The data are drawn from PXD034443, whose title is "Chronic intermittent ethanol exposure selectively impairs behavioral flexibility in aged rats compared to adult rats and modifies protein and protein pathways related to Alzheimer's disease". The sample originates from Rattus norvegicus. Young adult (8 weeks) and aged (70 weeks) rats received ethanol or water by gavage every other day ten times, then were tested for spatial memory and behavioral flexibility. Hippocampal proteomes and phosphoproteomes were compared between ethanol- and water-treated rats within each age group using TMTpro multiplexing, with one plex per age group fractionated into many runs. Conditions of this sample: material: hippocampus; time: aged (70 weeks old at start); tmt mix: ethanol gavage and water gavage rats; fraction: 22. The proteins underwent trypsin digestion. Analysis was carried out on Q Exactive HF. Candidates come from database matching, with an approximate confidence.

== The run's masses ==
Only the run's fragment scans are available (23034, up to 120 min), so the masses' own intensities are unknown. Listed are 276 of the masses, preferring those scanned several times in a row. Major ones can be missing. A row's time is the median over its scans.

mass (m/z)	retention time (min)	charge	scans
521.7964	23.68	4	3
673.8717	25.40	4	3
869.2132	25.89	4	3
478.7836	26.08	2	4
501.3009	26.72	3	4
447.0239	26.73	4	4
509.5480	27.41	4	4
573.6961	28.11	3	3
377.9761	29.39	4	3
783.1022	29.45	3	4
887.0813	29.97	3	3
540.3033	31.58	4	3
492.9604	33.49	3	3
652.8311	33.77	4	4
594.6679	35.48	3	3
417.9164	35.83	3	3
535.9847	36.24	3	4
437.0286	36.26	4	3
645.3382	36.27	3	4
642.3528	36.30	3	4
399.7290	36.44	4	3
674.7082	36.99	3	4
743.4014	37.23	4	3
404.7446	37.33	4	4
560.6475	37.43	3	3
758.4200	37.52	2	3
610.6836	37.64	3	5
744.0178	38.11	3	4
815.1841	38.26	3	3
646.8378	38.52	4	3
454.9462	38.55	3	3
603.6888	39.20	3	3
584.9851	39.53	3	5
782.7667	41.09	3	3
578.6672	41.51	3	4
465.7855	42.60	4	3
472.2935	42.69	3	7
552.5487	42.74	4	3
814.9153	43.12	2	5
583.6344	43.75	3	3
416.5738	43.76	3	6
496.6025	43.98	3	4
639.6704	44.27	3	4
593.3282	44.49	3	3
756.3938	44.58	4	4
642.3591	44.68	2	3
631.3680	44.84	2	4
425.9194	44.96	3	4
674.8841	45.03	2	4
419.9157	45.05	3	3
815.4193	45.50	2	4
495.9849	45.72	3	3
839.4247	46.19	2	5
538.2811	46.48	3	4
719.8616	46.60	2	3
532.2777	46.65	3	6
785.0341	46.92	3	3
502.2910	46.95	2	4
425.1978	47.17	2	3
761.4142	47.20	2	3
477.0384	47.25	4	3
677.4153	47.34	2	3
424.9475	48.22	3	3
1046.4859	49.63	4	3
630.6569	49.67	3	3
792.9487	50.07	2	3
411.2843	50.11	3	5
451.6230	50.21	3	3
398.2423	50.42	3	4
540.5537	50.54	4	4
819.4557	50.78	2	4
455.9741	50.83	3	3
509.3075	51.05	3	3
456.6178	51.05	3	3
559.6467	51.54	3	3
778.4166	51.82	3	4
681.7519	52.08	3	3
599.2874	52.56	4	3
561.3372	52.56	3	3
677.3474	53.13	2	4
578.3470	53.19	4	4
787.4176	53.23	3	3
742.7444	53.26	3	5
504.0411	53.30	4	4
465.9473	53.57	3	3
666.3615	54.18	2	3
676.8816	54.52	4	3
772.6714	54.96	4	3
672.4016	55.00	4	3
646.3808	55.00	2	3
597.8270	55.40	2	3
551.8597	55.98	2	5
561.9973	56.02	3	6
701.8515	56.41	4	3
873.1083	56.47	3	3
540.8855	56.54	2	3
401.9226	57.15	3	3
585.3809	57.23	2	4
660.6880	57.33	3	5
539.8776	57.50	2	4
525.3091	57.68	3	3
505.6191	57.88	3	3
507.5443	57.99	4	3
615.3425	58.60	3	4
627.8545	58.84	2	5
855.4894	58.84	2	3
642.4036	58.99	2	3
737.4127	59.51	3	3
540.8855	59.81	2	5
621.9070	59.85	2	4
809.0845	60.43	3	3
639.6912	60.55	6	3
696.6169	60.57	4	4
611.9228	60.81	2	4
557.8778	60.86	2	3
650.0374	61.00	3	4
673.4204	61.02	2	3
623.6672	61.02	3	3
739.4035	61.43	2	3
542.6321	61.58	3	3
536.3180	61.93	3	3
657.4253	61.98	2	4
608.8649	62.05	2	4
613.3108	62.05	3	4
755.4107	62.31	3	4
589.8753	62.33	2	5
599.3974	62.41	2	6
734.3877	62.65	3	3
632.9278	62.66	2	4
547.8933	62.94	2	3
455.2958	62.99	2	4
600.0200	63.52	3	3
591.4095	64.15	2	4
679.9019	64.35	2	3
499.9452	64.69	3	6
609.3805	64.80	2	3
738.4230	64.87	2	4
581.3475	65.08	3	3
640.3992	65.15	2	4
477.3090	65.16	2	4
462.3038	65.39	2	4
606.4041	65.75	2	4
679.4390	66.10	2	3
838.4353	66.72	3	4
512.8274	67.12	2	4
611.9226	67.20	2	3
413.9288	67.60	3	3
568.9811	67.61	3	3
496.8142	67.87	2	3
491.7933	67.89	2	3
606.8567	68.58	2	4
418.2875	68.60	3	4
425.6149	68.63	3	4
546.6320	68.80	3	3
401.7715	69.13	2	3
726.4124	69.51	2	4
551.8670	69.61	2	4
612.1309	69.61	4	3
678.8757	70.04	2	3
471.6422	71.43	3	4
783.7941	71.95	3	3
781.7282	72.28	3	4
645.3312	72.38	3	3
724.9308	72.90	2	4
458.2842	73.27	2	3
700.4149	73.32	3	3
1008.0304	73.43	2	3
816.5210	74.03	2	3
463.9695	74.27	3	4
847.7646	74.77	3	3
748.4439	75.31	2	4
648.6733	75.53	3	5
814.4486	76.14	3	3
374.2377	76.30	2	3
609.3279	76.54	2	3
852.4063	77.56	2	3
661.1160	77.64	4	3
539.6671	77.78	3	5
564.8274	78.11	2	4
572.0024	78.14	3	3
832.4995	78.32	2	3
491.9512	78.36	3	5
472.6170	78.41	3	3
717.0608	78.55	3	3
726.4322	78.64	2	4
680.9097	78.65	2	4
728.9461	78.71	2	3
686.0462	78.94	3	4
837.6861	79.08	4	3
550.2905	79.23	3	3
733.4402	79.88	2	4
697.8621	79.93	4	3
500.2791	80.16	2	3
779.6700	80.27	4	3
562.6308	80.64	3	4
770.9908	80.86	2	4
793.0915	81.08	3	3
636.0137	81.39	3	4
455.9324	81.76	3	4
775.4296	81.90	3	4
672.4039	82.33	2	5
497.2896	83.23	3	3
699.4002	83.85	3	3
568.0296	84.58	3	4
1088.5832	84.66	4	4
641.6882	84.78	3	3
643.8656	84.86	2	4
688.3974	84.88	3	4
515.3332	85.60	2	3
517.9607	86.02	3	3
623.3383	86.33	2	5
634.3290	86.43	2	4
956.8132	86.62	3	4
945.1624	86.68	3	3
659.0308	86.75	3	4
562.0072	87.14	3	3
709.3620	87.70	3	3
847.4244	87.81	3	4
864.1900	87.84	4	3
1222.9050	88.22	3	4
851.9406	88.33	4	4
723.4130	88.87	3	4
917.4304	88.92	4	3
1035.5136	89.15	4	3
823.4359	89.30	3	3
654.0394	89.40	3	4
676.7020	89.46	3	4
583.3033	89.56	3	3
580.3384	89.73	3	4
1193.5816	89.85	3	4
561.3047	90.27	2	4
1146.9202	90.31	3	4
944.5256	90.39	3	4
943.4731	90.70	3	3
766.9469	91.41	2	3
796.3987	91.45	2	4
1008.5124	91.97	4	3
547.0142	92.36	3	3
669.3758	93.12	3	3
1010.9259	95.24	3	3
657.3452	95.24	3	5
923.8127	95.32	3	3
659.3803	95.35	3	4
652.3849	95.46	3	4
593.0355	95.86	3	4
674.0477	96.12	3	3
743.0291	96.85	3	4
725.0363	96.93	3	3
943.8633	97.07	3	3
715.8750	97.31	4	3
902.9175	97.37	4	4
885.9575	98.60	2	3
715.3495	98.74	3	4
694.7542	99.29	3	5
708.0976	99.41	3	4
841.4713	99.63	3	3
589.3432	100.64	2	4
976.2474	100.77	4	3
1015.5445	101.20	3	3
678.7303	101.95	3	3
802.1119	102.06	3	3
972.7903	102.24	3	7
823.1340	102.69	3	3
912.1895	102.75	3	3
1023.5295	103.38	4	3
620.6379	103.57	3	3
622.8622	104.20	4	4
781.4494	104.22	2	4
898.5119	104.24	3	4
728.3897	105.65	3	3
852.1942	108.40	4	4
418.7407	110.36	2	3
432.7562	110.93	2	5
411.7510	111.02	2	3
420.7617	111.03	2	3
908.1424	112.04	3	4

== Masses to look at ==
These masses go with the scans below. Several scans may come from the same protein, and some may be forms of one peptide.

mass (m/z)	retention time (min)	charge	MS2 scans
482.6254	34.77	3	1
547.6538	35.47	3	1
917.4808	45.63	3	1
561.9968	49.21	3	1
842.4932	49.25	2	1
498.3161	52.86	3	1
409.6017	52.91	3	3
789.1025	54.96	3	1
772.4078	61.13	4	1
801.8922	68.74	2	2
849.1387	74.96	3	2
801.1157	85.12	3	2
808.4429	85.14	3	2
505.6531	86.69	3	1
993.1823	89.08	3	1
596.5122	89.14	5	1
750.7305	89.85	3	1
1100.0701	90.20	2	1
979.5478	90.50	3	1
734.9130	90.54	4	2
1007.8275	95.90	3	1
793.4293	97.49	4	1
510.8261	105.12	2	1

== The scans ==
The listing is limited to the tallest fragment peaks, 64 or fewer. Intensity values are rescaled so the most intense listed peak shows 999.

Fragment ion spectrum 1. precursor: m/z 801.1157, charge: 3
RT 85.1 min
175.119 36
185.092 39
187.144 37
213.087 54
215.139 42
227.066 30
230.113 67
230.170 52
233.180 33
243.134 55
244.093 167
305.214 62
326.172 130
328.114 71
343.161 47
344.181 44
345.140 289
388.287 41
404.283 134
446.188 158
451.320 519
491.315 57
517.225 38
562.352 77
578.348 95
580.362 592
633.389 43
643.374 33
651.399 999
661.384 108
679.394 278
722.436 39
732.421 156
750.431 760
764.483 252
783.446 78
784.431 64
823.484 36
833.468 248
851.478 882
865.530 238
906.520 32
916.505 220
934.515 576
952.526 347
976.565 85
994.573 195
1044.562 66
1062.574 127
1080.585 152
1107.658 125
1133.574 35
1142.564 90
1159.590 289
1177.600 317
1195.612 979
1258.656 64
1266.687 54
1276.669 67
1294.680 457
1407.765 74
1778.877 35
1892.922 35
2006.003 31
Peptide: [TMTpro]-VSSTATTQDVIETLAEK[TMTpro] [99%]
Ion assignments:
- y_1, 451.320
- y_2, 580.362
- y_3, 651.399
- y_4, 764.483
- y_5, 865.530
- y_6, 994.573
- y_7, 1107.658
- y_9²⁺, 661.384
- b_1, 404.283
- b_2, 491.315
- b_3, 578.348
- b_4, 679.394
- b_5, 750.431
- b_6, 851.478
- b_7, 952.526
- b_8, 1080.585
- b_9, 1195.612
- b_10, 1294.680
- b_11, 1407.765
- y_2-H2O, 562.352
- y_3-H2O, 633.389
- y_6-H2O, 976.565
- b_5-H2O, 732.421
- b_6-H2O, 833.468
- b_7-H2O, 934.515
- b_8-H2O, 1062.574
- b_9-H2O, 1177.600
- b_10-H2O, 1276.669
- a_5, 722.436
- a_6, 823.484
- a_10, 1266.687
- internal TL-CO, 187.144
- internal TL, 215.139
- internal TQ, 230.113
- internal IE, 243.134
- internal QD, 244.093
- internal IET-H2O, 326.172
- internal QDV, 343.161
- internal IET, 344.181
- internal TQD, 345.140
- internal TTQD, 446.188
- tag ion, 305.214

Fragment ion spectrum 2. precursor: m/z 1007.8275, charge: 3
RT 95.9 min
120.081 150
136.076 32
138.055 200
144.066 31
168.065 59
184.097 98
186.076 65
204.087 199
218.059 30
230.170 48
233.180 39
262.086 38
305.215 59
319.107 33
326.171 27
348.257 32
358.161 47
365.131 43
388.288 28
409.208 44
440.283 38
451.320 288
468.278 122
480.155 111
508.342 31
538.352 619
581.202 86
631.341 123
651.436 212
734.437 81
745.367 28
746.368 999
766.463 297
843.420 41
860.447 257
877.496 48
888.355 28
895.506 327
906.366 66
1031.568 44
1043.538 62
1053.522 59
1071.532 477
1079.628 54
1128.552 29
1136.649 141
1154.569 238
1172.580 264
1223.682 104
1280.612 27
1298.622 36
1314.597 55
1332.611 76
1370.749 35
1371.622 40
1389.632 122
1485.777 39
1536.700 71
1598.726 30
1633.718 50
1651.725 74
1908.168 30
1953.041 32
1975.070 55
Peptide: [TMTpro]-YYDPK[Succinyl]TC[Carbamidomethyl]GFDFSGALEDISK[TMTpro] [90%]
Ion assignments:
- y_1, 451.320
- y_2, 538.352
- y_3, 651.436
- y_4, 766.463
- y_5, 895.506
- y_7, 1079.628
- y_8, 1136.649
- y_9, 1223.682
- y_10, 1370.749
- y_11, 1485.777
- b_1, 468.278
- b_2, 631.341
- b_3, 746.368
- b_4, 843.420
- b_5, 1071.532
- b_6, 1172.580
- b_7, 1332.611
- b_8, 1389.632
- b_9, 1536.700
- b_10, 1651.725
- y_5-H2O, 877.496
- b_5-H2O, 1053.522
- b_6-H2O, 1154.569
- b_7-H2O, 1314.597
- b_8-H2O, 1371.622
- b_10-H2O, 1633.718
- a_1, 440.283
- a_5, 1043.538
- internal C[Carbamidomethyl]G, 218.059
- internal TC[Carbamidomethyl], 262.086
- internal TC[Carbamidomethyl]G, 319.107
- internal PK[Succinyl], 326.171
- internal LED, 358.161
- internal C[Carbamidomethyl]GF, 365.131
- internal C[Carbamidomethyl]GFD, 480.155
- Imm-F, 120.081
- Imm-Y, 136.076
- tag ion, 305.215

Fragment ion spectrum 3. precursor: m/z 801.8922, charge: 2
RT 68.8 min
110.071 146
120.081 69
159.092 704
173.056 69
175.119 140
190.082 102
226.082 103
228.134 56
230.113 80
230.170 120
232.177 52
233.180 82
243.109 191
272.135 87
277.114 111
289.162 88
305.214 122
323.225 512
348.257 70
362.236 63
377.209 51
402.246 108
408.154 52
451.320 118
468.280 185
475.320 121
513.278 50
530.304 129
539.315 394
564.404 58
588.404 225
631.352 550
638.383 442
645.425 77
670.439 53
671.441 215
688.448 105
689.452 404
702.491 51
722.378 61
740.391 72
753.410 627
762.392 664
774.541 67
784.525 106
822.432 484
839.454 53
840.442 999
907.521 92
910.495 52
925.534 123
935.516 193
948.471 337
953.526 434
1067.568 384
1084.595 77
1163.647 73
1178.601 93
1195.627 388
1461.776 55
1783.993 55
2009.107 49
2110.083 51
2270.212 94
Peptide: [TMTpro]-YAVDSLNQMSGN [99%]
Ion assignments:
- y_2, 190.082
- y_3, 277.114
- y_4, 408.154
- b_1, 468.280
- b_2, 539.315
- b_3, 638.383
- b_4, 753.410
- b_5, 840.442
- b_6, 953.526
- b_7, 1067.568
- b_8, 1195.627
- y_2-NH3, 173.056
- b_5-H2O, 822.432
- b_6-H2O, 935.516
- b_8-NH3, 1178.601
- a_6, 925.534
- internal LN, 228.134
- internal NQ, 243.109
- tag ion, 305.214

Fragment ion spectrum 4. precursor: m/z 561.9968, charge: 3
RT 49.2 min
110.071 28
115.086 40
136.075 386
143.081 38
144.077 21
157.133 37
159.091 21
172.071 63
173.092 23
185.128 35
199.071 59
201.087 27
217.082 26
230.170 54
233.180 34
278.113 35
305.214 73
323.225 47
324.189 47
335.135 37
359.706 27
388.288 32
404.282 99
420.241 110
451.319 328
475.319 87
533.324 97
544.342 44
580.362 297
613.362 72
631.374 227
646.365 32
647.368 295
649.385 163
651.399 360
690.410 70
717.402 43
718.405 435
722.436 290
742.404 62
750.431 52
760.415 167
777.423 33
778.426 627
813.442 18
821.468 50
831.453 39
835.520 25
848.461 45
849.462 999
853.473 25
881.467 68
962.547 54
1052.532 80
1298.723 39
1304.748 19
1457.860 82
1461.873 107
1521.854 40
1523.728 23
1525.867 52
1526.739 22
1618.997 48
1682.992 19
Peptide: [TMTpro]-VASSEAIAAEK[TMTpro] [99%]
Ion assignments:
- y_1, 451.319
- y_2, 580.362
- y_3, 651.399
- y_4, 722.436
- y_5, 835.520
- b_1, 404.282
- b_2, 475.319
- b_4, 649.385
- b_5, 778.426
- b_6, 849.462
- b_7, 962.547
- b_3-H2O, 544.342
- b_4-H2O, 631.374
- b_5-H2O, 760.415
- b_6-H2O, 831.453
- a_5, 750.431
- a_6, 821.468
- internal AA-CO, 115.086
- internal AA, 143.081
- internal AI-CO, 157.133
- internal EA-CO, 173.092
- internal AI, 185.128
- internal SE-H2O, 199.071
- internal EA, 201.087
- internal SE, 217.082
- tag ion, 305.214

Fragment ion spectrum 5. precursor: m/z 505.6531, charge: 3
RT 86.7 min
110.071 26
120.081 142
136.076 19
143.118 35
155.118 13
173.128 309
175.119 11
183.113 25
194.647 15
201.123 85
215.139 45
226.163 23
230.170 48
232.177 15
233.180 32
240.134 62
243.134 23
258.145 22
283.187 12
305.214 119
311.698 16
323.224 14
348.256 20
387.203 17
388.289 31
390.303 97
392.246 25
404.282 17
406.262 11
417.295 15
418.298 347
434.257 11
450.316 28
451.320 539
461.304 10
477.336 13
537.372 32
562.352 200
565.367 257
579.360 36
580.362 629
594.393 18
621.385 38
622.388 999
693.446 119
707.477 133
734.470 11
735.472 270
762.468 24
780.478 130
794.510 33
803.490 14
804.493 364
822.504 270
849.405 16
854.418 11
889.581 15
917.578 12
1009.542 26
Peptide: [TMTpro]-LFGISLEK[TMTpro] [99%]
Ion assignments:
- y_1, 451.320
- y_1²⁺, 226.163
- y_2, 580.362
- y_3, 693.446
- y_4, 780.478
- b_1, 418.298
- b_2, 565.367
- b_3, 622.388
- b_4, 735.472
- b_5, 822.504
- y_2-H2O, 562.352
- y_4-H2O, 762.468
- b_5-H2O, 804.493
- b_6-H2O, 917.578
- a_1, 390.303
- a_2, 537.372
- a_3, 594.393
- a_4, 707.477
- a_5, 794.510
- internal IS-CO, 173.128
- internal IS-H2O, 183.113
- internal IS, 201.123
- internal LE-CO, 215.139
- internal GIS-H2O, 240.134
- internal LE, 243.134
- internal GIS, 258.145
- Imm-F, 120.081
- tag ion, 305.214

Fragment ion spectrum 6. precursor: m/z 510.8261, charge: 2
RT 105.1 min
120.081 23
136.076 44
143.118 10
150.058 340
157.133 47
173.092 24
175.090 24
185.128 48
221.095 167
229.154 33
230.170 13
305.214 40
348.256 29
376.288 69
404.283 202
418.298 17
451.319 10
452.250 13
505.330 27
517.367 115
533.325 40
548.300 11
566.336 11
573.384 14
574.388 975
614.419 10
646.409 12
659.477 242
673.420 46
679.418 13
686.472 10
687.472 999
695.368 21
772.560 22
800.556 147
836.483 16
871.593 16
Peptide: [TMTpro]-VLGILAM [90%]; alternatively [TMTpro]-VLGIIAM [10%]
Mass alone cannot separate the I and L versions.
Ion assignments (top candidate):
- y_1, 150.058
- y_2, 221.095
- b_1, 404.283
- b_2, 517.367
- b_3, 574.388
- b_4, 687.472
- b_5, 800.556
- b_6, 871.593
- a_1, 376.288
- a_4, 659.477
- a_5, 772.560
- internal LA-CO, 157.133
- internal LA, 185.128
- tag ion, 305.214

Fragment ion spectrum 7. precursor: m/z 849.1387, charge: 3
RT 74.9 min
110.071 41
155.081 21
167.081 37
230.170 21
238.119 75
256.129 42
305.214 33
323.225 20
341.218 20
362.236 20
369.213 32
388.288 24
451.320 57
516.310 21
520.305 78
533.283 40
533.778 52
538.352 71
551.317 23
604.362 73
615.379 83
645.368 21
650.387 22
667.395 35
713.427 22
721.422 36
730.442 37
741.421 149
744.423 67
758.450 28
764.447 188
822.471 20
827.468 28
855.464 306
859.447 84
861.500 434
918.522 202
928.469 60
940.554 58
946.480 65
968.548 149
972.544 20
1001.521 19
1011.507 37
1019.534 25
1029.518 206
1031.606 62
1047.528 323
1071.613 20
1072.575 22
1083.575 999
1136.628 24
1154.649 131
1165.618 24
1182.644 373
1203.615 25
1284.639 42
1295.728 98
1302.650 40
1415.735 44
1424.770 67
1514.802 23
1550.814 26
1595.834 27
Peptide: [TMTpro]-GPGVEDSTPSALVIGPPESK[TMTpro] [99%]
Ion assignments:
- y_1, 451.320
- y_2, 538.352
- y_3, 667.395
- y_4, 764.447
- y_5, 861.500
- y_6, 918.522
- y_7, 1031.606
- b_1, 362.236
- b_3, 516.310
- b_4, 615.379
- b_5, 744.423
- b_6, 859.447
- b_7, 946.480
- b_8, 1047.528
- b_11, 1302.650
- b_12, 1415.735
- b_13, 1514.802
- y_19-H2O²⁺, 1083.575
- b_7-H2O, 928.469
- b_8-H2O, 1029.518
- b_11-H2O, 1284.639
- a_8, 1019.534
- internal PG, 155.081
- internal PSA-H2O, 238.119
- internal PSA, 256.129
- internal PSAL, 369.213
- tag ion, 305.214
Likely interfering peptide: [TMTpro]-VM[Oxidation]VATQQEMMDAQLTLQQR (3+), giving b_2 551.317, y_5 645.368, b_3 650.387, b_4 721.422, y_6 758.450, b_5 822.471, y_9 1072.575, y_10 1203.615

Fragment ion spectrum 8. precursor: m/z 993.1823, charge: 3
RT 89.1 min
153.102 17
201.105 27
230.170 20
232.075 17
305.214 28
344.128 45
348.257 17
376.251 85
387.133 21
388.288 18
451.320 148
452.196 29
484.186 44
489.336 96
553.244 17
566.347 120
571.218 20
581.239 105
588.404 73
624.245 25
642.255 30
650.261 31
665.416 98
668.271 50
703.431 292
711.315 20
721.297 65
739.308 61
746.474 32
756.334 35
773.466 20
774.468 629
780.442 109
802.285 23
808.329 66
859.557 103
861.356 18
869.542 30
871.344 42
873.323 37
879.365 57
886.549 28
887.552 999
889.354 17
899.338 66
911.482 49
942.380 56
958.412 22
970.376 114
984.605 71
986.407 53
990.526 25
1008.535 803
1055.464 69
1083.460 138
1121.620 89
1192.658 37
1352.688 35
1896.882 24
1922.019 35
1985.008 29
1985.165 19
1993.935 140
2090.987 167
Peptide: [TMTpro]-AIVDALPPPC[Carbamidomethyl]ESAC[Carbamidomethyl]ALPMDVDK[TMTpro] [99%]
Ion assignments:
- y_1, 451.320
- y_2, 566.347
- y_3, 665.416
- y_4, 780.442
- y_5, 911.482
- y_6, 1008.535
- y_7, 1121.620
- y_8, 1192.658
- y_9, 1352.688
- y_14, 1896.882
- y_15, 1993.935
- y_16, 2090.987
- b_1, 376.251
- b_2, 489.336
- b_3, 588.404
- b_4, 703.431
- b_5, 774.468
- b_6, 887.552
- b_7, 984.605
- y_6-H2O, 990.526
- b_6-H2O, 869.542
- a_1, 348.257
- a_5, 746.474
- a_6, 859.557
- internal AC[Carbamidomethyl], 232.075
- internal PMD, 344.128
- internal PC[Carbamidomethyl]E, 387.133
- internal PPPC[Carbamidomethyl], 452.196
- internal PPC[Carbamidomethyl]E, 484.186
- internal PPC[Carbamidomethyl]ES, 571.218
- internal PPPC[Carbamidomethyl]E, 581.239
- internal PPC[Carbamidomethyl]ESA, 642.255
- internal PPPC[Carbamidomethyl]ES, 668.271
- tag ion, 305.214

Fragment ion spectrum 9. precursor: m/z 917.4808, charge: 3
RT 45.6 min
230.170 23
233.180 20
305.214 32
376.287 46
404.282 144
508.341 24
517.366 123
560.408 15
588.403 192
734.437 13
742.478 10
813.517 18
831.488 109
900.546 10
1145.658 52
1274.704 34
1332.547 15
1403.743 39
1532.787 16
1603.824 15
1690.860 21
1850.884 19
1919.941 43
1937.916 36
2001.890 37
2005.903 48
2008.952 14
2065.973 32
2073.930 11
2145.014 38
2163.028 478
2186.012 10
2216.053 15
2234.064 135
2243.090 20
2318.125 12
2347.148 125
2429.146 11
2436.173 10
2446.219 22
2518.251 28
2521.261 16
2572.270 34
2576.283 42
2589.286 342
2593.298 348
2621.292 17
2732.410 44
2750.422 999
Peptide: [TMTpro]-VLAPGASC[Carbamidomethyl]SAEEEGTRPPEGK[TMTpro] [99%]
Ion assignments:
- y_2, 508.341
- y_4, 734.437
- y_5, 831.488
- y_8, 1145.658
- y_9, 1274.704
- y_10, 1403.743
- y_11, 1532.787
- y_12, 1603.824
- y_13, 1690.860
- y_14, 1850.884
- y_15, 1937.916
- y_16, 2008.952
- y_17, 2065.973
- y_18, 2163.028
- y_19, 2234.064
- y_20, 2347.148
- b_1, 404.282
- b_2, 517.366
- b_3, 588.403
- b_5, 742.478
- b_6, 813.517
- b_7, 900.546
- b_16, 1919.941
- b_19, 2243.090
- y_18-H2O, 2145.014
- y_19-H2O, 2216.053
- a_1, 376.287
- a_3, 560.408
- prec, 2750.422
- tag ion, 305.214

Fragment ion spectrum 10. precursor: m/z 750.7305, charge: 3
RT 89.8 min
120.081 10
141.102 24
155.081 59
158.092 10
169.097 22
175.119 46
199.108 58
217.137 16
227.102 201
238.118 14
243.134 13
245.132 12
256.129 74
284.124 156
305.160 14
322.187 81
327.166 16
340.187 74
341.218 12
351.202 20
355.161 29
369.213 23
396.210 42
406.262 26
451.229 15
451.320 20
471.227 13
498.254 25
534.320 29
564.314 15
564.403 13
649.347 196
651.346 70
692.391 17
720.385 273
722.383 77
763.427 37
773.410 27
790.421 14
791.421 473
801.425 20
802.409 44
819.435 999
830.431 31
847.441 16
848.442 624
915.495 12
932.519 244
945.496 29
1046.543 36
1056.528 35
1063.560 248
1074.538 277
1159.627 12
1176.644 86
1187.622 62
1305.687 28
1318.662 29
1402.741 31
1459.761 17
Peptide: [TMTpro]-TQDAAGPELMLPASIEFR [99%]
Ion assignments:
- y_1, 175.119
- y_2, 322.187
- y_3, 451.229
- y_4, 564.314
- y_5, 651.346
- y_6, 722.383
- y_7, 819.435
- y_8, 932.519
- y_9, 1063.560
- y_10, 1176.644
- y_11, 1305.687
- y_12, 1402.741
- y_13, 1459.761
- y_15²⁺, 801.425
- b_1, 406.262
- b_2, 534.320
- b_3, 649.347
- b_4, 720.385
- b_5, 791.421
- b_6, 848.442
- b_7, 945.496
- b_8, 1074.538
- b_9, 1187.622
- b_10, 1318.662
- y_1-NH3, 158.092
- y_2-NH3, 305.160
- y_7-NH3, 802.409
- y_8-NH3, 915.495
- y_9-NH3, 1046.543
- y_10-NH3, 1159.627
- b_5-H2O, 773.410
- b_6-H2O, 830.431
- b_8-H2O, 1056.528
- a_4, 692.391
- a_5, 763.427
- internal PA-CO, 141.102
- internal GP, 155.081
- internal PA, 169.097
- internal PE-CO, 199.108
- internal LM-CO, 217.137
- internal PE, 227.102
- internal PAS-H2O, 238.118
- internal EL, 243.134
- internal LM, 245.132
- internal PAS, 256.129
- internal GPE, 284.124
- internal PEL, 340.187
- internal AGPE, 355.161
- internal LPAS, 369.213
- internal PELM, 471.227
- internal PASIE, 498.254
- Imm-F, 120.081

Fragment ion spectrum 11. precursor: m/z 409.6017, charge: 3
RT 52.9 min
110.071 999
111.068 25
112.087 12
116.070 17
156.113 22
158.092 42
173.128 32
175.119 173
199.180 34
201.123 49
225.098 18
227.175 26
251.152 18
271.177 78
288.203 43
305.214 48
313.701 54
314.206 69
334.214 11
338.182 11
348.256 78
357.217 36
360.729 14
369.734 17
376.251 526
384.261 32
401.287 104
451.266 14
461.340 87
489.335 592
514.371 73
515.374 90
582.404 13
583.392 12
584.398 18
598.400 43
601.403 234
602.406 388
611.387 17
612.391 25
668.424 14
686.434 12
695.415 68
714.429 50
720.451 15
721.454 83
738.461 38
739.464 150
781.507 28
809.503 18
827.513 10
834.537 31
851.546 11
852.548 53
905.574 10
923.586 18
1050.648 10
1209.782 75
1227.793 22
Peptide: [TMTpro]-ALHSLLLR [99%]
Ion assignments:
- y_1, 175.119
- y_2, 288.203
- y_3, 401.287
- y_4, 514.371
- y_5, 601.403
- y_6, 738.461
- y_6²⁺, 369.734
- y_7, 851.546
- b_1, 376.251
- b_2, 489.335
- b_3²⁺, 313.701
- b_4²⁺, 357.217
- y_1-NH3, 158.092
- y_2-NH3, 271.177
- y_3-NH3, 384.261
- y_5-H2O, 583.392
- y_6-H2O, 720.451
- y_6-H2O²⁺, 360.729
- b_4-H2O, 695.415
- a_1, 348.256
- a_2, 461.340
- a_3, 598.400
- internal SL-CO, 173.128
- internal LL-CO, 199.180
- internal SL, 201.123
- internal HS, 225.098
- internal LL, 227.175
- internal LH, 251.152
- internal SLL, 314.206
- internal LHS, 338.182
- internal LHSL, 451.266
- Imm-H, 110.071
- Imm-R-NH3, 112.087
- tag ion, 305.214

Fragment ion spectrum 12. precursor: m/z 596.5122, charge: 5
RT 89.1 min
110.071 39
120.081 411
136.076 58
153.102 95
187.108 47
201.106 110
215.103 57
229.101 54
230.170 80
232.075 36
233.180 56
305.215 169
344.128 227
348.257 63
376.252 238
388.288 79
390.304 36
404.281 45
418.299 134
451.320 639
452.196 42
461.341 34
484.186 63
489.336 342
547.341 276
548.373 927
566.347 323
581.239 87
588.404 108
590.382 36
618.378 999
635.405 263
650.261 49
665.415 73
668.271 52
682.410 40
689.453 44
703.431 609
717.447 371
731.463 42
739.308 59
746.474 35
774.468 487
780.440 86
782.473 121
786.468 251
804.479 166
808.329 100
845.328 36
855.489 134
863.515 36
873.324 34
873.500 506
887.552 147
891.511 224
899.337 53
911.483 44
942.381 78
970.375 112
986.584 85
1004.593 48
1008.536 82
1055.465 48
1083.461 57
Peptide: [TMTpro]-AIVDALPPPC[Carbamidomethyl]ESAC[Carbamidomethyl]ALPMDVDK[TMTpro] as its M+1 isotope [99%]
Ion assignments:
- y_1, 451.320
- y_2, 566.347
- y_3, 665.415
- y_4, 780.440
- y_5, 911.483
- y_6, 1008.536
- b_1, 376.252
- b_2, 489.336
- b_3, 588.404
- b_4, 703.431
- b_5, 774.468
- b_6, 887.552
- a_1, 348.257
- a_2, 461.341
- a_5, 746.474
- internal PMD, 344.128
- internal PPPC[Carbamidomethyl], 452.196
- internal PPC[Carbamidomethyl]E, 484.186
- internal PPPC[Carbamidomethyl]E, 581.239
- internal PPPC[Carbamidomethyl]ES, 668.271
- tag ion, 305.215

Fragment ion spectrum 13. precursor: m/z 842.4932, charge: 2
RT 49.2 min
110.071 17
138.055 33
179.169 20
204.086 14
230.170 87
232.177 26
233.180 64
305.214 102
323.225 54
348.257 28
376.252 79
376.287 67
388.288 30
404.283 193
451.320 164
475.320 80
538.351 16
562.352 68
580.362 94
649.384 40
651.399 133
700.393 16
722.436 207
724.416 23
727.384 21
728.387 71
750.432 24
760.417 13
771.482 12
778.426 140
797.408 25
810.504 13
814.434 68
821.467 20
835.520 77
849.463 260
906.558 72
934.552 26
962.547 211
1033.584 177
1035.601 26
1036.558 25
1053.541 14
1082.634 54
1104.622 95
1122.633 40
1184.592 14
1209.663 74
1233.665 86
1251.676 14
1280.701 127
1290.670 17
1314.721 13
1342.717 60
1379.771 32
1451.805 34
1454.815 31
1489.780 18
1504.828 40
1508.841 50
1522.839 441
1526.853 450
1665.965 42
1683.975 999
Same neutral mass as scan 4, at another charge and at about the same time. Recurring here: scan 4's b_5, b_6, b_7, y_1, y_2, y_3, y_4 and y_5.
Peptide: [TMTpro]-VASSEAIAAEK[TMTpro] [99%]
Ion assignments:
- y_1, 451.320
- y_2, 580.362
- y_3, 651.399
- y_4, 722.436
- y_5, 835.520
- y_6, 906.558
- y_7, 1035.601
- y_8, 1122.633
- y_9, 1209.663
- y_10, 1280.701
- b_1, 404.283
- b_2, 475.320
- b_3, 562.352
- b_4, 649.384
- b_5, 778.426
- b_6, 849.463
- b_7, 962.547
- b_8, 1033.584
- b_9, 1104.622
- b_10, 1233.665
- b_5-H2O, 760.417
- a_1, 376.287
- a_5, 750.432
- a_6, 821.467
- a_7, 934.552
- prec, 1683.975
- tag ion, 305.214

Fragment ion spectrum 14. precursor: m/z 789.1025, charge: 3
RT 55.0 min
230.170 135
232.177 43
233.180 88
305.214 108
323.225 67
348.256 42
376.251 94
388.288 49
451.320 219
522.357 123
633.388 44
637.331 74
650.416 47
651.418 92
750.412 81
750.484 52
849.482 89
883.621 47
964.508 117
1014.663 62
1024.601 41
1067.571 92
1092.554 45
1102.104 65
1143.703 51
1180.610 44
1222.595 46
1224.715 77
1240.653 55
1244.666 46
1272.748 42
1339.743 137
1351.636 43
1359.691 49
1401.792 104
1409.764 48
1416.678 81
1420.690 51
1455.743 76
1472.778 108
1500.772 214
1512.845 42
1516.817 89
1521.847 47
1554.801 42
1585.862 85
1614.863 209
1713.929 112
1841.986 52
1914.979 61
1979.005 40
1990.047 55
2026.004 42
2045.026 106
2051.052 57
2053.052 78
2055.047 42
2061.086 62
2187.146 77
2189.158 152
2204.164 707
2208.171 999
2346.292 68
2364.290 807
Peptide: [TMTpro]-ATC[Carbamidomethyl]LVDEEEMK[TMTpro]K[TMTpro] [99%]
Ion assignments:
- y_1, 451.320
- y_2, 883.621
- y_3, 1014.663
- y_4, 1143.703
- y_5, 1272.748
- y_6, 1401.792
- y_7, 1516.817
- y_11, 1990.047
- b_1, 376.251
- b_3, 637.331
- b_4, 750.412
- b_5, 849.482
- b_6, 964.508
- b_8, 1222.595
- b_9, 1351.636
- b_11, 1914.979
- a_1, 348.256
- tag ion, 305.214

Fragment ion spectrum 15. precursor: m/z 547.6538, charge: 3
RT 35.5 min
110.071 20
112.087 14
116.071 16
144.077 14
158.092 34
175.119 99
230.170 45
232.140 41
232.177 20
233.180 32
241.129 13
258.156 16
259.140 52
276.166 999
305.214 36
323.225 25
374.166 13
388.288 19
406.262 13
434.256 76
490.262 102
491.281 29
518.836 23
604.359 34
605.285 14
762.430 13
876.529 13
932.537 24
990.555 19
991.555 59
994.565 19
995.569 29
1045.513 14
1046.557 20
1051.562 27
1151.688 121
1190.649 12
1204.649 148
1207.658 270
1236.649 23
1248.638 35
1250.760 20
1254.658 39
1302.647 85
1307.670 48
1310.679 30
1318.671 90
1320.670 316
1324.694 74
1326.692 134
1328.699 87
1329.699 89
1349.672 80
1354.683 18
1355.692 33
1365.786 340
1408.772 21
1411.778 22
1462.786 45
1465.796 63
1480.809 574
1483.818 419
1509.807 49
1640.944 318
Peptide: [TMTpro]-EGLK[TMTpro]DVDTR [99%]
Ion assignments:
- y_1, 175.119
- y_2, 276.166
- y_4, 490.262
- y_5, 605.285
- b_1, 434.256
- b_2, 491.281
- b_3, 604.359
- b_4²⁺, 518.836
- b_5, 1151.688
- b_6, 1250.760
- b_7, 1365.786
- y_1-NH3, 158.092
- y_2-H2O, 258.156
- y_2-NH3, 259.140
- y_3-NH3, 374.166
- a_1, 406.262
- prec, 1640.944
- internal K[TMTpro]DVD, 762.430
- Imm-R-NH3, 112.087
- tag ion, 305.214

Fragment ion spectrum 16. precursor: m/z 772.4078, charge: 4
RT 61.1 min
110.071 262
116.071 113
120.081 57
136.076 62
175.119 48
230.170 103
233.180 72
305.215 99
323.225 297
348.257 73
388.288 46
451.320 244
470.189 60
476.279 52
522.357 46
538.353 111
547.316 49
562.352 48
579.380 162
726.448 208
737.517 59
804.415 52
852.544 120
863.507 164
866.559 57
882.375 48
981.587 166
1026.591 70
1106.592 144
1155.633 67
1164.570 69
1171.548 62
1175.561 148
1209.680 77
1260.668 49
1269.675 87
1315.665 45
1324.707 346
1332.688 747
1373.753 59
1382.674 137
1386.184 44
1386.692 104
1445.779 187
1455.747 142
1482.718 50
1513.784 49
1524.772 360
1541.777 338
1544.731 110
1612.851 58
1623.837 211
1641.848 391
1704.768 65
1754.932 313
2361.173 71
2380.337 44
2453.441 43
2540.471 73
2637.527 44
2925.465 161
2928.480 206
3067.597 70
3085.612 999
Peptide: [TMTpro]-K[TMTpro]DEPMDMSVIPEGGEHFQK[TMTpro] [99%]
Ion assignments:
- y_1, 451.320
- y_2, 579.380
- y_3, 726.448
- y_4, 863.507
- y_7, 1106.592
- y_9, 1332.688
- y_10, 1445.779
- y_18²⁺, 1175.561
- b_1, 737.517
- b_2, 852.544
- b_3, 981.587
- b_5, 1209.680
- b_6, 1324.707
- b_7, 1455.747
- b_9, 1641.848
- b_10, 1754.932
- b_16, 2361.173
- y_2-NH3, 562.352
- y_9-NH3, 1315.665
- b_8-H2O, 1524.772
- b_9-H2O, 1623.837
- internal PEGGE, 470.189
- Imm-H, 110.071
- Imm-F, 120.081
- tag ion, 305.215

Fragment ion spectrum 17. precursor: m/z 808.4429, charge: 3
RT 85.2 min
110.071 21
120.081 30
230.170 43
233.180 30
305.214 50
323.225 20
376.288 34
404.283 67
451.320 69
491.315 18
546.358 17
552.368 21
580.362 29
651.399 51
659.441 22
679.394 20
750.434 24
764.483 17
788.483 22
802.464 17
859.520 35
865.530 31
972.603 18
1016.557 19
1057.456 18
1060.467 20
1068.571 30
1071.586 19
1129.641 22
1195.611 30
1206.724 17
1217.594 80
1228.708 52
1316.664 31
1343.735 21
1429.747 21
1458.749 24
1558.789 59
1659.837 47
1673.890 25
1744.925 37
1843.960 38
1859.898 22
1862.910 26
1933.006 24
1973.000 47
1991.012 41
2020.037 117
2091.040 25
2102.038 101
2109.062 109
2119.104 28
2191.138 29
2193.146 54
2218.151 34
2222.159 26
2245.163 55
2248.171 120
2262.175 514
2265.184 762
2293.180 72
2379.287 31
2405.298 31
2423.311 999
Relative to scan 1, this peptide measures about 21.98 Da heavier. The peaks in common include that scan's b_2, b_4, b_5, y_1, y_2, y_3, y_4 and y_5. Shifted by that mass: that scan's b_9 to 1217.594, b_10 to 1316.664, b_11 to 1429.747.
Peptide: [TMTpro]-VSSTATTQDVIETLAEK[TMTpro], carrying a sodium ion in place of a proton (+21.982 Da) at an undetermined site [90%]
Ion assignments:
- y_1, 451.320
- y_2, 580.362
- y_3, 651.399
- y_4, 764.483
- y_5, 865.530
- y_8, 1206.724
- y_9, 1343.735
- y_12, 1673.890
- y_13, 1744.925
- y_15, 1933.006
- y_16, 2020.037
- b_1, 404.283
- b_2, 491.315
- b_4, 679.394
- b_5, 750.434
- b_9, 1217.594
- b_10, 1316.664
- b_11, 1429.747
- b_12, 1558.789
- b_13, 1659.837
- b_15, 1843.960
- b_16, 1973.000
- a_1, 376.288
- prec, 2423.311
- tag ion, 305.214

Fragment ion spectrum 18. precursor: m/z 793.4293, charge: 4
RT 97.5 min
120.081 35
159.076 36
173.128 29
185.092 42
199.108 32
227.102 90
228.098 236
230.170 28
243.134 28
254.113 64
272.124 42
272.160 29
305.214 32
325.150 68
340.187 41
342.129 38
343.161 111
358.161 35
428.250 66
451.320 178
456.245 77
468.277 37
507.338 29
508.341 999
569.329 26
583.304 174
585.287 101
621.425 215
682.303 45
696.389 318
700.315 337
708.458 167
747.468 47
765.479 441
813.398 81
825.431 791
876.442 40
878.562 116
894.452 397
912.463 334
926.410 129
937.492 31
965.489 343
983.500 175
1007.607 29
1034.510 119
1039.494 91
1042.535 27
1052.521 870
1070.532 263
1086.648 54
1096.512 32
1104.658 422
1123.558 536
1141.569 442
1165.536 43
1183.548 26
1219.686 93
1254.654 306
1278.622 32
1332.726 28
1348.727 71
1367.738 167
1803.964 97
Peptide: [TMTpro]-YDLESASAILPSSALEDPELGSLGK[TMTpro] [99%]
Ion assignments:
- y_1, 451.320
- y_2, 508.341
- y_3, 621.425
- y_4, 708.458
- y_5, 765.479
- y_6, 878.562
- y_7, 1007.607
- y_8, 1104.658
- y_9, 1219.686
- y_10, 1348.727
- y_15, 1803.964
- b_1, 468.277
- b_2, 583.304
- b_3, 696.389
- b_4, 825.431
- b_5, 912.463
- b_6, 983.500
- b_7, 1070.532
- b_8, 1141.569
- b_9, 1254.654
- b_10, 1367.738
- y_5-H2O, 747.468
- y_8-H2O, 1086.648
- b_5-H2O, 894.452
- b_6-H2O, 965.489
- b_7-H2O, 1052.521
- b_8-H2O, 1123.558
- a_7, 1042.535
- internal SA, 159.076
- internal PS, 185.092
- internal PE-CO, 199.108
- internal PE, 227.102
- internal LE, 243.134
- internal PSS-H2O, 254.113
- internal PSS, 272.124
- internal SAI, 272.160
- internal PEL, 340.187
- internal EDP, 342.129
- internal PSSA, 343.161
- internal DLE, 358.161
- internal PSSAL, 456.245
- internal PSSALE, 585.287
- tag ion, 305.214

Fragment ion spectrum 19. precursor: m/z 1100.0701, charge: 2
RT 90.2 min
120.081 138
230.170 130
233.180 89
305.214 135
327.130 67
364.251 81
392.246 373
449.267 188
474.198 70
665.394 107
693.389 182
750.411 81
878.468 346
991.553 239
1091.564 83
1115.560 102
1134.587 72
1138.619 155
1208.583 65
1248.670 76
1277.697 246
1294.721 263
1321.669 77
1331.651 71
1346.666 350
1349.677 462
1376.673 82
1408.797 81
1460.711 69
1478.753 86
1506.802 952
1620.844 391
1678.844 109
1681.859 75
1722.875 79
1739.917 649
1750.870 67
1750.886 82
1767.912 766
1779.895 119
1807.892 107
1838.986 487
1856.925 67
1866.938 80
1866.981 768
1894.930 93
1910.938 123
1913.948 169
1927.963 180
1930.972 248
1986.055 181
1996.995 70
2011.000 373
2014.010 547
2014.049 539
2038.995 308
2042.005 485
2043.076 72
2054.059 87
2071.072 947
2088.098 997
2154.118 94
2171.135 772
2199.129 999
Peptide: no confident match

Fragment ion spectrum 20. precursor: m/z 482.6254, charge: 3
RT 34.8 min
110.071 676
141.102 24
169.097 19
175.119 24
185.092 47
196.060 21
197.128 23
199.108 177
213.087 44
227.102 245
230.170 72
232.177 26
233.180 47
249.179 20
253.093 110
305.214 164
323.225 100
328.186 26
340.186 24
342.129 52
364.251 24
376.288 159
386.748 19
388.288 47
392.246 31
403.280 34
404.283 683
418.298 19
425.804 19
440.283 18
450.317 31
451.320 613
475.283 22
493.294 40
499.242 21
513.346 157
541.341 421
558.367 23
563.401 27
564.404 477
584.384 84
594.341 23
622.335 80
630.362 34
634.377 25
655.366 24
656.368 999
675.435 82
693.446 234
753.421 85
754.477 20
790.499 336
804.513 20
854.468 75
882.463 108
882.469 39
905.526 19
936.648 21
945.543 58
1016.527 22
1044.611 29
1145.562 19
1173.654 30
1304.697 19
Peptide: [TMTpro]-VHDPEIK[TMTpro] [99%]
Ion assignments:
- y_1, 451.320
- y_2, 564.404
- y_3, 693.446
- y_4, 790.499
- y_5, 905.526
- b_1, 404.283
- b_2, 541.341
- b_3, 656.368
- b_4, 753.421
- b_5, 882.463
- y_3-H2O, 675.435
- y_4-H2O²⁺, 386.748
- a_1, 376.288
- a_2, 513.346
- a_5, 854.468
- internal DP-CO, 185.092
- internal PE-CO, 199.108
- internal DP, 213.087
- internal PE, 227.102
- internal HD, 253.093
- internal PEI, 340.186
- internal DPE, 342.129
- Imm-H, 110.071
- tag ion, 305.214

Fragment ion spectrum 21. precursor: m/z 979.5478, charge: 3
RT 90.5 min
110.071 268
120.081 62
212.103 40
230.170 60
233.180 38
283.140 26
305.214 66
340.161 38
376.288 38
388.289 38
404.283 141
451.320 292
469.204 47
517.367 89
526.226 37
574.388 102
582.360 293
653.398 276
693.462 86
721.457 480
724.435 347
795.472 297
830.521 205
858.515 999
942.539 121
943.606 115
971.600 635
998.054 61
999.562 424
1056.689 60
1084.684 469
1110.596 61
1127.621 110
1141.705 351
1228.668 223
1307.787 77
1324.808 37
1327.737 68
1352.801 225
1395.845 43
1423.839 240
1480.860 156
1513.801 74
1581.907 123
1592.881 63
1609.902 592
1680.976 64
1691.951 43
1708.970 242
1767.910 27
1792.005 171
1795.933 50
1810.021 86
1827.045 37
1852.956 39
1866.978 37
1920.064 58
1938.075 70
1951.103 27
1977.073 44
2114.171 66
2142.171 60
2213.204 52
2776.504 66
Peptide: [TMTpro]-VIGFHLLGPNAGEVTQGFAAAMK[TMTpro] [99%]
Ion assignments:
- y_1, 451.320
- y_2, 582.360
- y_3, 653.398
- y_4, 724.435
- y_5, 795.472
- y_6, 942.539
- y_7, 999.562
- y_8, 1127.621
- y_9, 1228.668
- y_10, 1327.737
- y_12, 1513.801
- y_15, 1795.933
- y_16, 1852.956
- b_1, 404.283
- b_2, 517.367
- b_3, 574.388
- b_4, 721.457
- b_5, 858.515
- b_6, 971.600
- b_7, 1084.684
- b_8, 1141.705
- b_10, 1352.801
- b_11, 1423.839
- b_12, 1480.860
- b_13, 1609.902
- b_14, 1708.970
- b_15, 1810.021
- b_16, 1938.075
- b_17²⁺, 998.054
- b_18, 2142.171
- b_19, 2213.204
- y_8-NH3, 1110.596
- b_13-NH3, 1592.881
- b_14-NH3, 1691.951
- b_15-H2O, 1792.005
- b_16-H2O, 1920.064
- b_17-H2O, 1977.073
- a_1, 376.288
- a_4, 693.462
- a_5, 830.521
- a_6, 943.606
- a_7, 1056.689
- a_10, 1324.808
- a_11, 1395.845
- a_13, 1581.907
- a_14, 1680.976
- a_18, 2114.171
- internal PN, 212.103
- internal PNA, 283.140
- internal GPNA, 340.161
- internal PNAGE, 469.204
- Imm-H, 110.071
- Imm-F, 120.081
- tag ion, 305.214

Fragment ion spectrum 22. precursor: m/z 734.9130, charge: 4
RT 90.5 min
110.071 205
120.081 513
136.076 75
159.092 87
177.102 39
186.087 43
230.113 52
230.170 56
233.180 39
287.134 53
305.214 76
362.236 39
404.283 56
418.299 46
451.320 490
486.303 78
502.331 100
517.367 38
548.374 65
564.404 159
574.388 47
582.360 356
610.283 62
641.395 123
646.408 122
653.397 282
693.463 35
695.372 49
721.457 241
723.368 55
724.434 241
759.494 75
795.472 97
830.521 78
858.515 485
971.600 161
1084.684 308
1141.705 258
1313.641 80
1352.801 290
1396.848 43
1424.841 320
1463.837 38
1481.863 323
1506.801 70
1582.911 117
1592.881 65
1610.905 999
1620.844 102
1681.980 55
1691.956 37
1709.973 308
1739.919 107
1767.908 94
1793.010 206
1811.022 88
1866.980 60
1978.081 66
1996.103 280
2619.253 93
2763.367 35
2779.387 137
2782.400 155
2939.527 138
Same neutral mass as scan 21, in a different charge state and at about the same time. Recurring here: that scan's b_7, b_8, b_10, y_1, y_2, y_3, y_4 and y_5.
Peptide: [TMTpro]-VIGFHLLGPNAGEVTQGFAAAMK[TMTpro] [99%]
Ion assignments:
- y_1, 451.320
- y_2, 582.360
- y_3, 653.397
- y_4, 724.434
- y_5, 795.472
- b_1, 404.283
- b_2, 517.367
- b_3, 574.388
- b_4, 721.457
- b_5, 858.515
- b_6, 971.600
- b_6²⁺, 486.303
- b_7, 1084.684
- b_8, 1141.705
- b_10, 1352.801
- b_12-NH3, 1463.837
- b_13-NH3, 1592.881
- b_14-NH3, 1691.956
- b_17-NH3, 1978.081
- a_4, 693.463
- a_5, 830.521
- internal NA, 186.087
- internal TQ, 230.113
- internal TQG, 287.134
- Imm-H, 110.071
- Imm-F, 120.081
- tag ion, 305.214

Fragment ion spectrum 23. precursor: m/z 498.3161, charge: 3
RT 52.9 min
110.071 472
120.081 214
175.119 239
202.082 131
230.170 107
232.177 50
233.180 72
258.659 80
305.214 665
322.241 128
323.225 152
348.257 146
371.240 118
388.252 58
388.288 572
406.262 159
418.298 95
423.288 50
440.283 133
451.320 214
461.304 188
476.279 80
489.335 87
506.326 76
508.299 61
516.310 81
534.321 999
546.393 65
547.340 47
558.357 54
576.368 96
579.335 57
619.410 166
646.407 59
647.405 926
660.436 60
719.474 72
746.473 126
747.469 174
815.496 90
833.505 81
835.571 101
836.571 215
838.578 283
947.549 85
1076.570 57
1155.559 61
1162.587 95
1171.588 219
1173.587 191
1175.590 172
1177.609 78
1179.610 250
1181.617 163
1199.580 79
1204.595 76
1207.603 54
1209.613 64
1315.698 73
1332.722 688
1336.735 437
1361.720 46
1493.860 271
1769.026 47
Peptide: unassigned

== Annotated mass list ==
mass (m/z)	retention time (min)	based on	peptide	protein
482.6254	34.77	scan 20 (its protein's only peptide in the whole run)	[TMTpro]-VHDPEIK[TMTpro]	Wnk2 (rests on one peptide)
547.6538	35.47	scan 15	[TMTpro]-EGLK[TMTpro]DVDTR	Abcb7
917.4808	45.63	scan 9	[TMTpro]-VLAPGASC[Carbamidomethyl]SAEEEGTRPPEGK[TMTpro]	Rab11fip5
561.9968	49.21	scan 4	[TMTpro]-VASSEAIAAEK[TMTpro]	Rab11fip5
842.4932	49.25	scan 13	[TMTpro]-VASSEAIAAEK[TMTpro]	Rab11fip5
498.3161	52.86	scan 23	no label	-
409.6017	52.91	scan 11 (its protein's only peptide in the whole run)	[TMTpro]-ALHSLLLR	Pafah1b3 (rests on one peptide)
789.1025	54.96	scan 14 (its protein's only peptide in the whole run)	[TMTpro]-ATC[Carbamidomethyl]LVDEEEMK[TMTpro]K[TMTpro]	Itih1 (rests on one peptide)
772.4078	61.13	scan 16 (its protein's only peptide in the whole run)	[TMTpro]-K[TMTpro]DEPMDMSVIPEGGEHFQK[TMTpro]	Tp53bp1 (rests on one peptide)
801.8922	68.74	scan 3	[TMTpro]-YAVDSLNQMSGN	Abcb7
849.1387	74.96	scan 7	[TMTpro]-GPGVEDSTPSALVIGPPESK[TMTpro]	Rab11fip5
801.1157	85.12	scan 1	[TMTpro]-VSSTATTQDVIETLAEK[TMTpro]	Afdn
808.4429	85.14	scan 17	[TMTpro]-VSSTATTQDVIETLAEK[TMTpro] and a sodium ion in place of a proton (+21.982 Da), position not fixed by the fragments	Afdn
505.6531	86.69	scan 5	[TMTpro]-LFGISLEK[TMTpro]	thioredoxin-disulfide reductase (NADPH) (A6IB66)
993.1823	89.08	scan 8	[TMTpro]-AIVDALPPPC[Carbamidomethyl]ESAC[Carbamidomethyl]ALPMDVDK[TMTpro]	Ppa1
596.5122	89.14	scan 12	[TMTpro]-AIVDALPPPC[Carbamidomethyl]ESAC[Carbamidomethyl]ALPMDVDK[TMTpro] as its M+1 isotope	Ppa1
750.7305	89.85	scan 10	[TMTpro]-TQDAAGPELMLPASIEFR	Afdn
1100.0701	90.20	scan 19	no label	-
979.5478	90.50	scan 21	[TMTpro]-VIGFHLLGPNAGEVTQGFAAAMK[TMTpro]	thioredoxin-disulfide reductase (NADPH) (A6IB66)
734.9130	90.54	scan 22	[TMTpro]-VIGFHLLGPNAGEVTQGFAAAMK[TMTpro]	thioredoxin-disulfide reductase (NADPH) (A6IB66)
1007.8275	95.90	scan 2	[TMTpro]-YYDPK[Succinyl]TC[Carbamidomethyl]GFDFSGALEDISK[TMTpro]	Got2
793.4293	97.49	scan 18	[TMTpro]-YDLESASAILPSSALEDPELGSLGK[TMTpro]	Rab11fip5
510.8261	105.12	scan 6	[TMTpro]-VLGILAM	Ppa1

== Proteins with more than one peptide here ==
- Scans 1, 10 and 17: 2 peptides of Afadin (Afdn, O35889). These scans cover residues 62-78 and 591-608 of its 1829 residues.
- Scans 3 and 15: 2 peptides of Iron-sulfur clusters transporter ABCB7, mitochondrial (Abcb7, Q704E8). These scans cover residues 110-118 and 163-174 of its 752 residues.
- Scans 4, 7, 9, 13 and 18: 4 peptides of Rab11 family-interacting protein 5 (Rab11fip5, A0A0G2K1W1). These scans cover residues 203-227, 411-431, 440-450 and 916-935 of its 1317 residues.
- Scans 5, 21 and 22: 2 peptides of thioredoxin-disulfide reductase (NADPH) (Txnrd3_predicted, A6IB66). These scans cover residues 288-295 and 366-388 of its 428 residues.
- Scans 6, 8 and 12: 2 peptides of inorganic diphosphatase (Ppa1, Q499R7). These scans cover residues 182-188 and 303-324 of its 331 residues.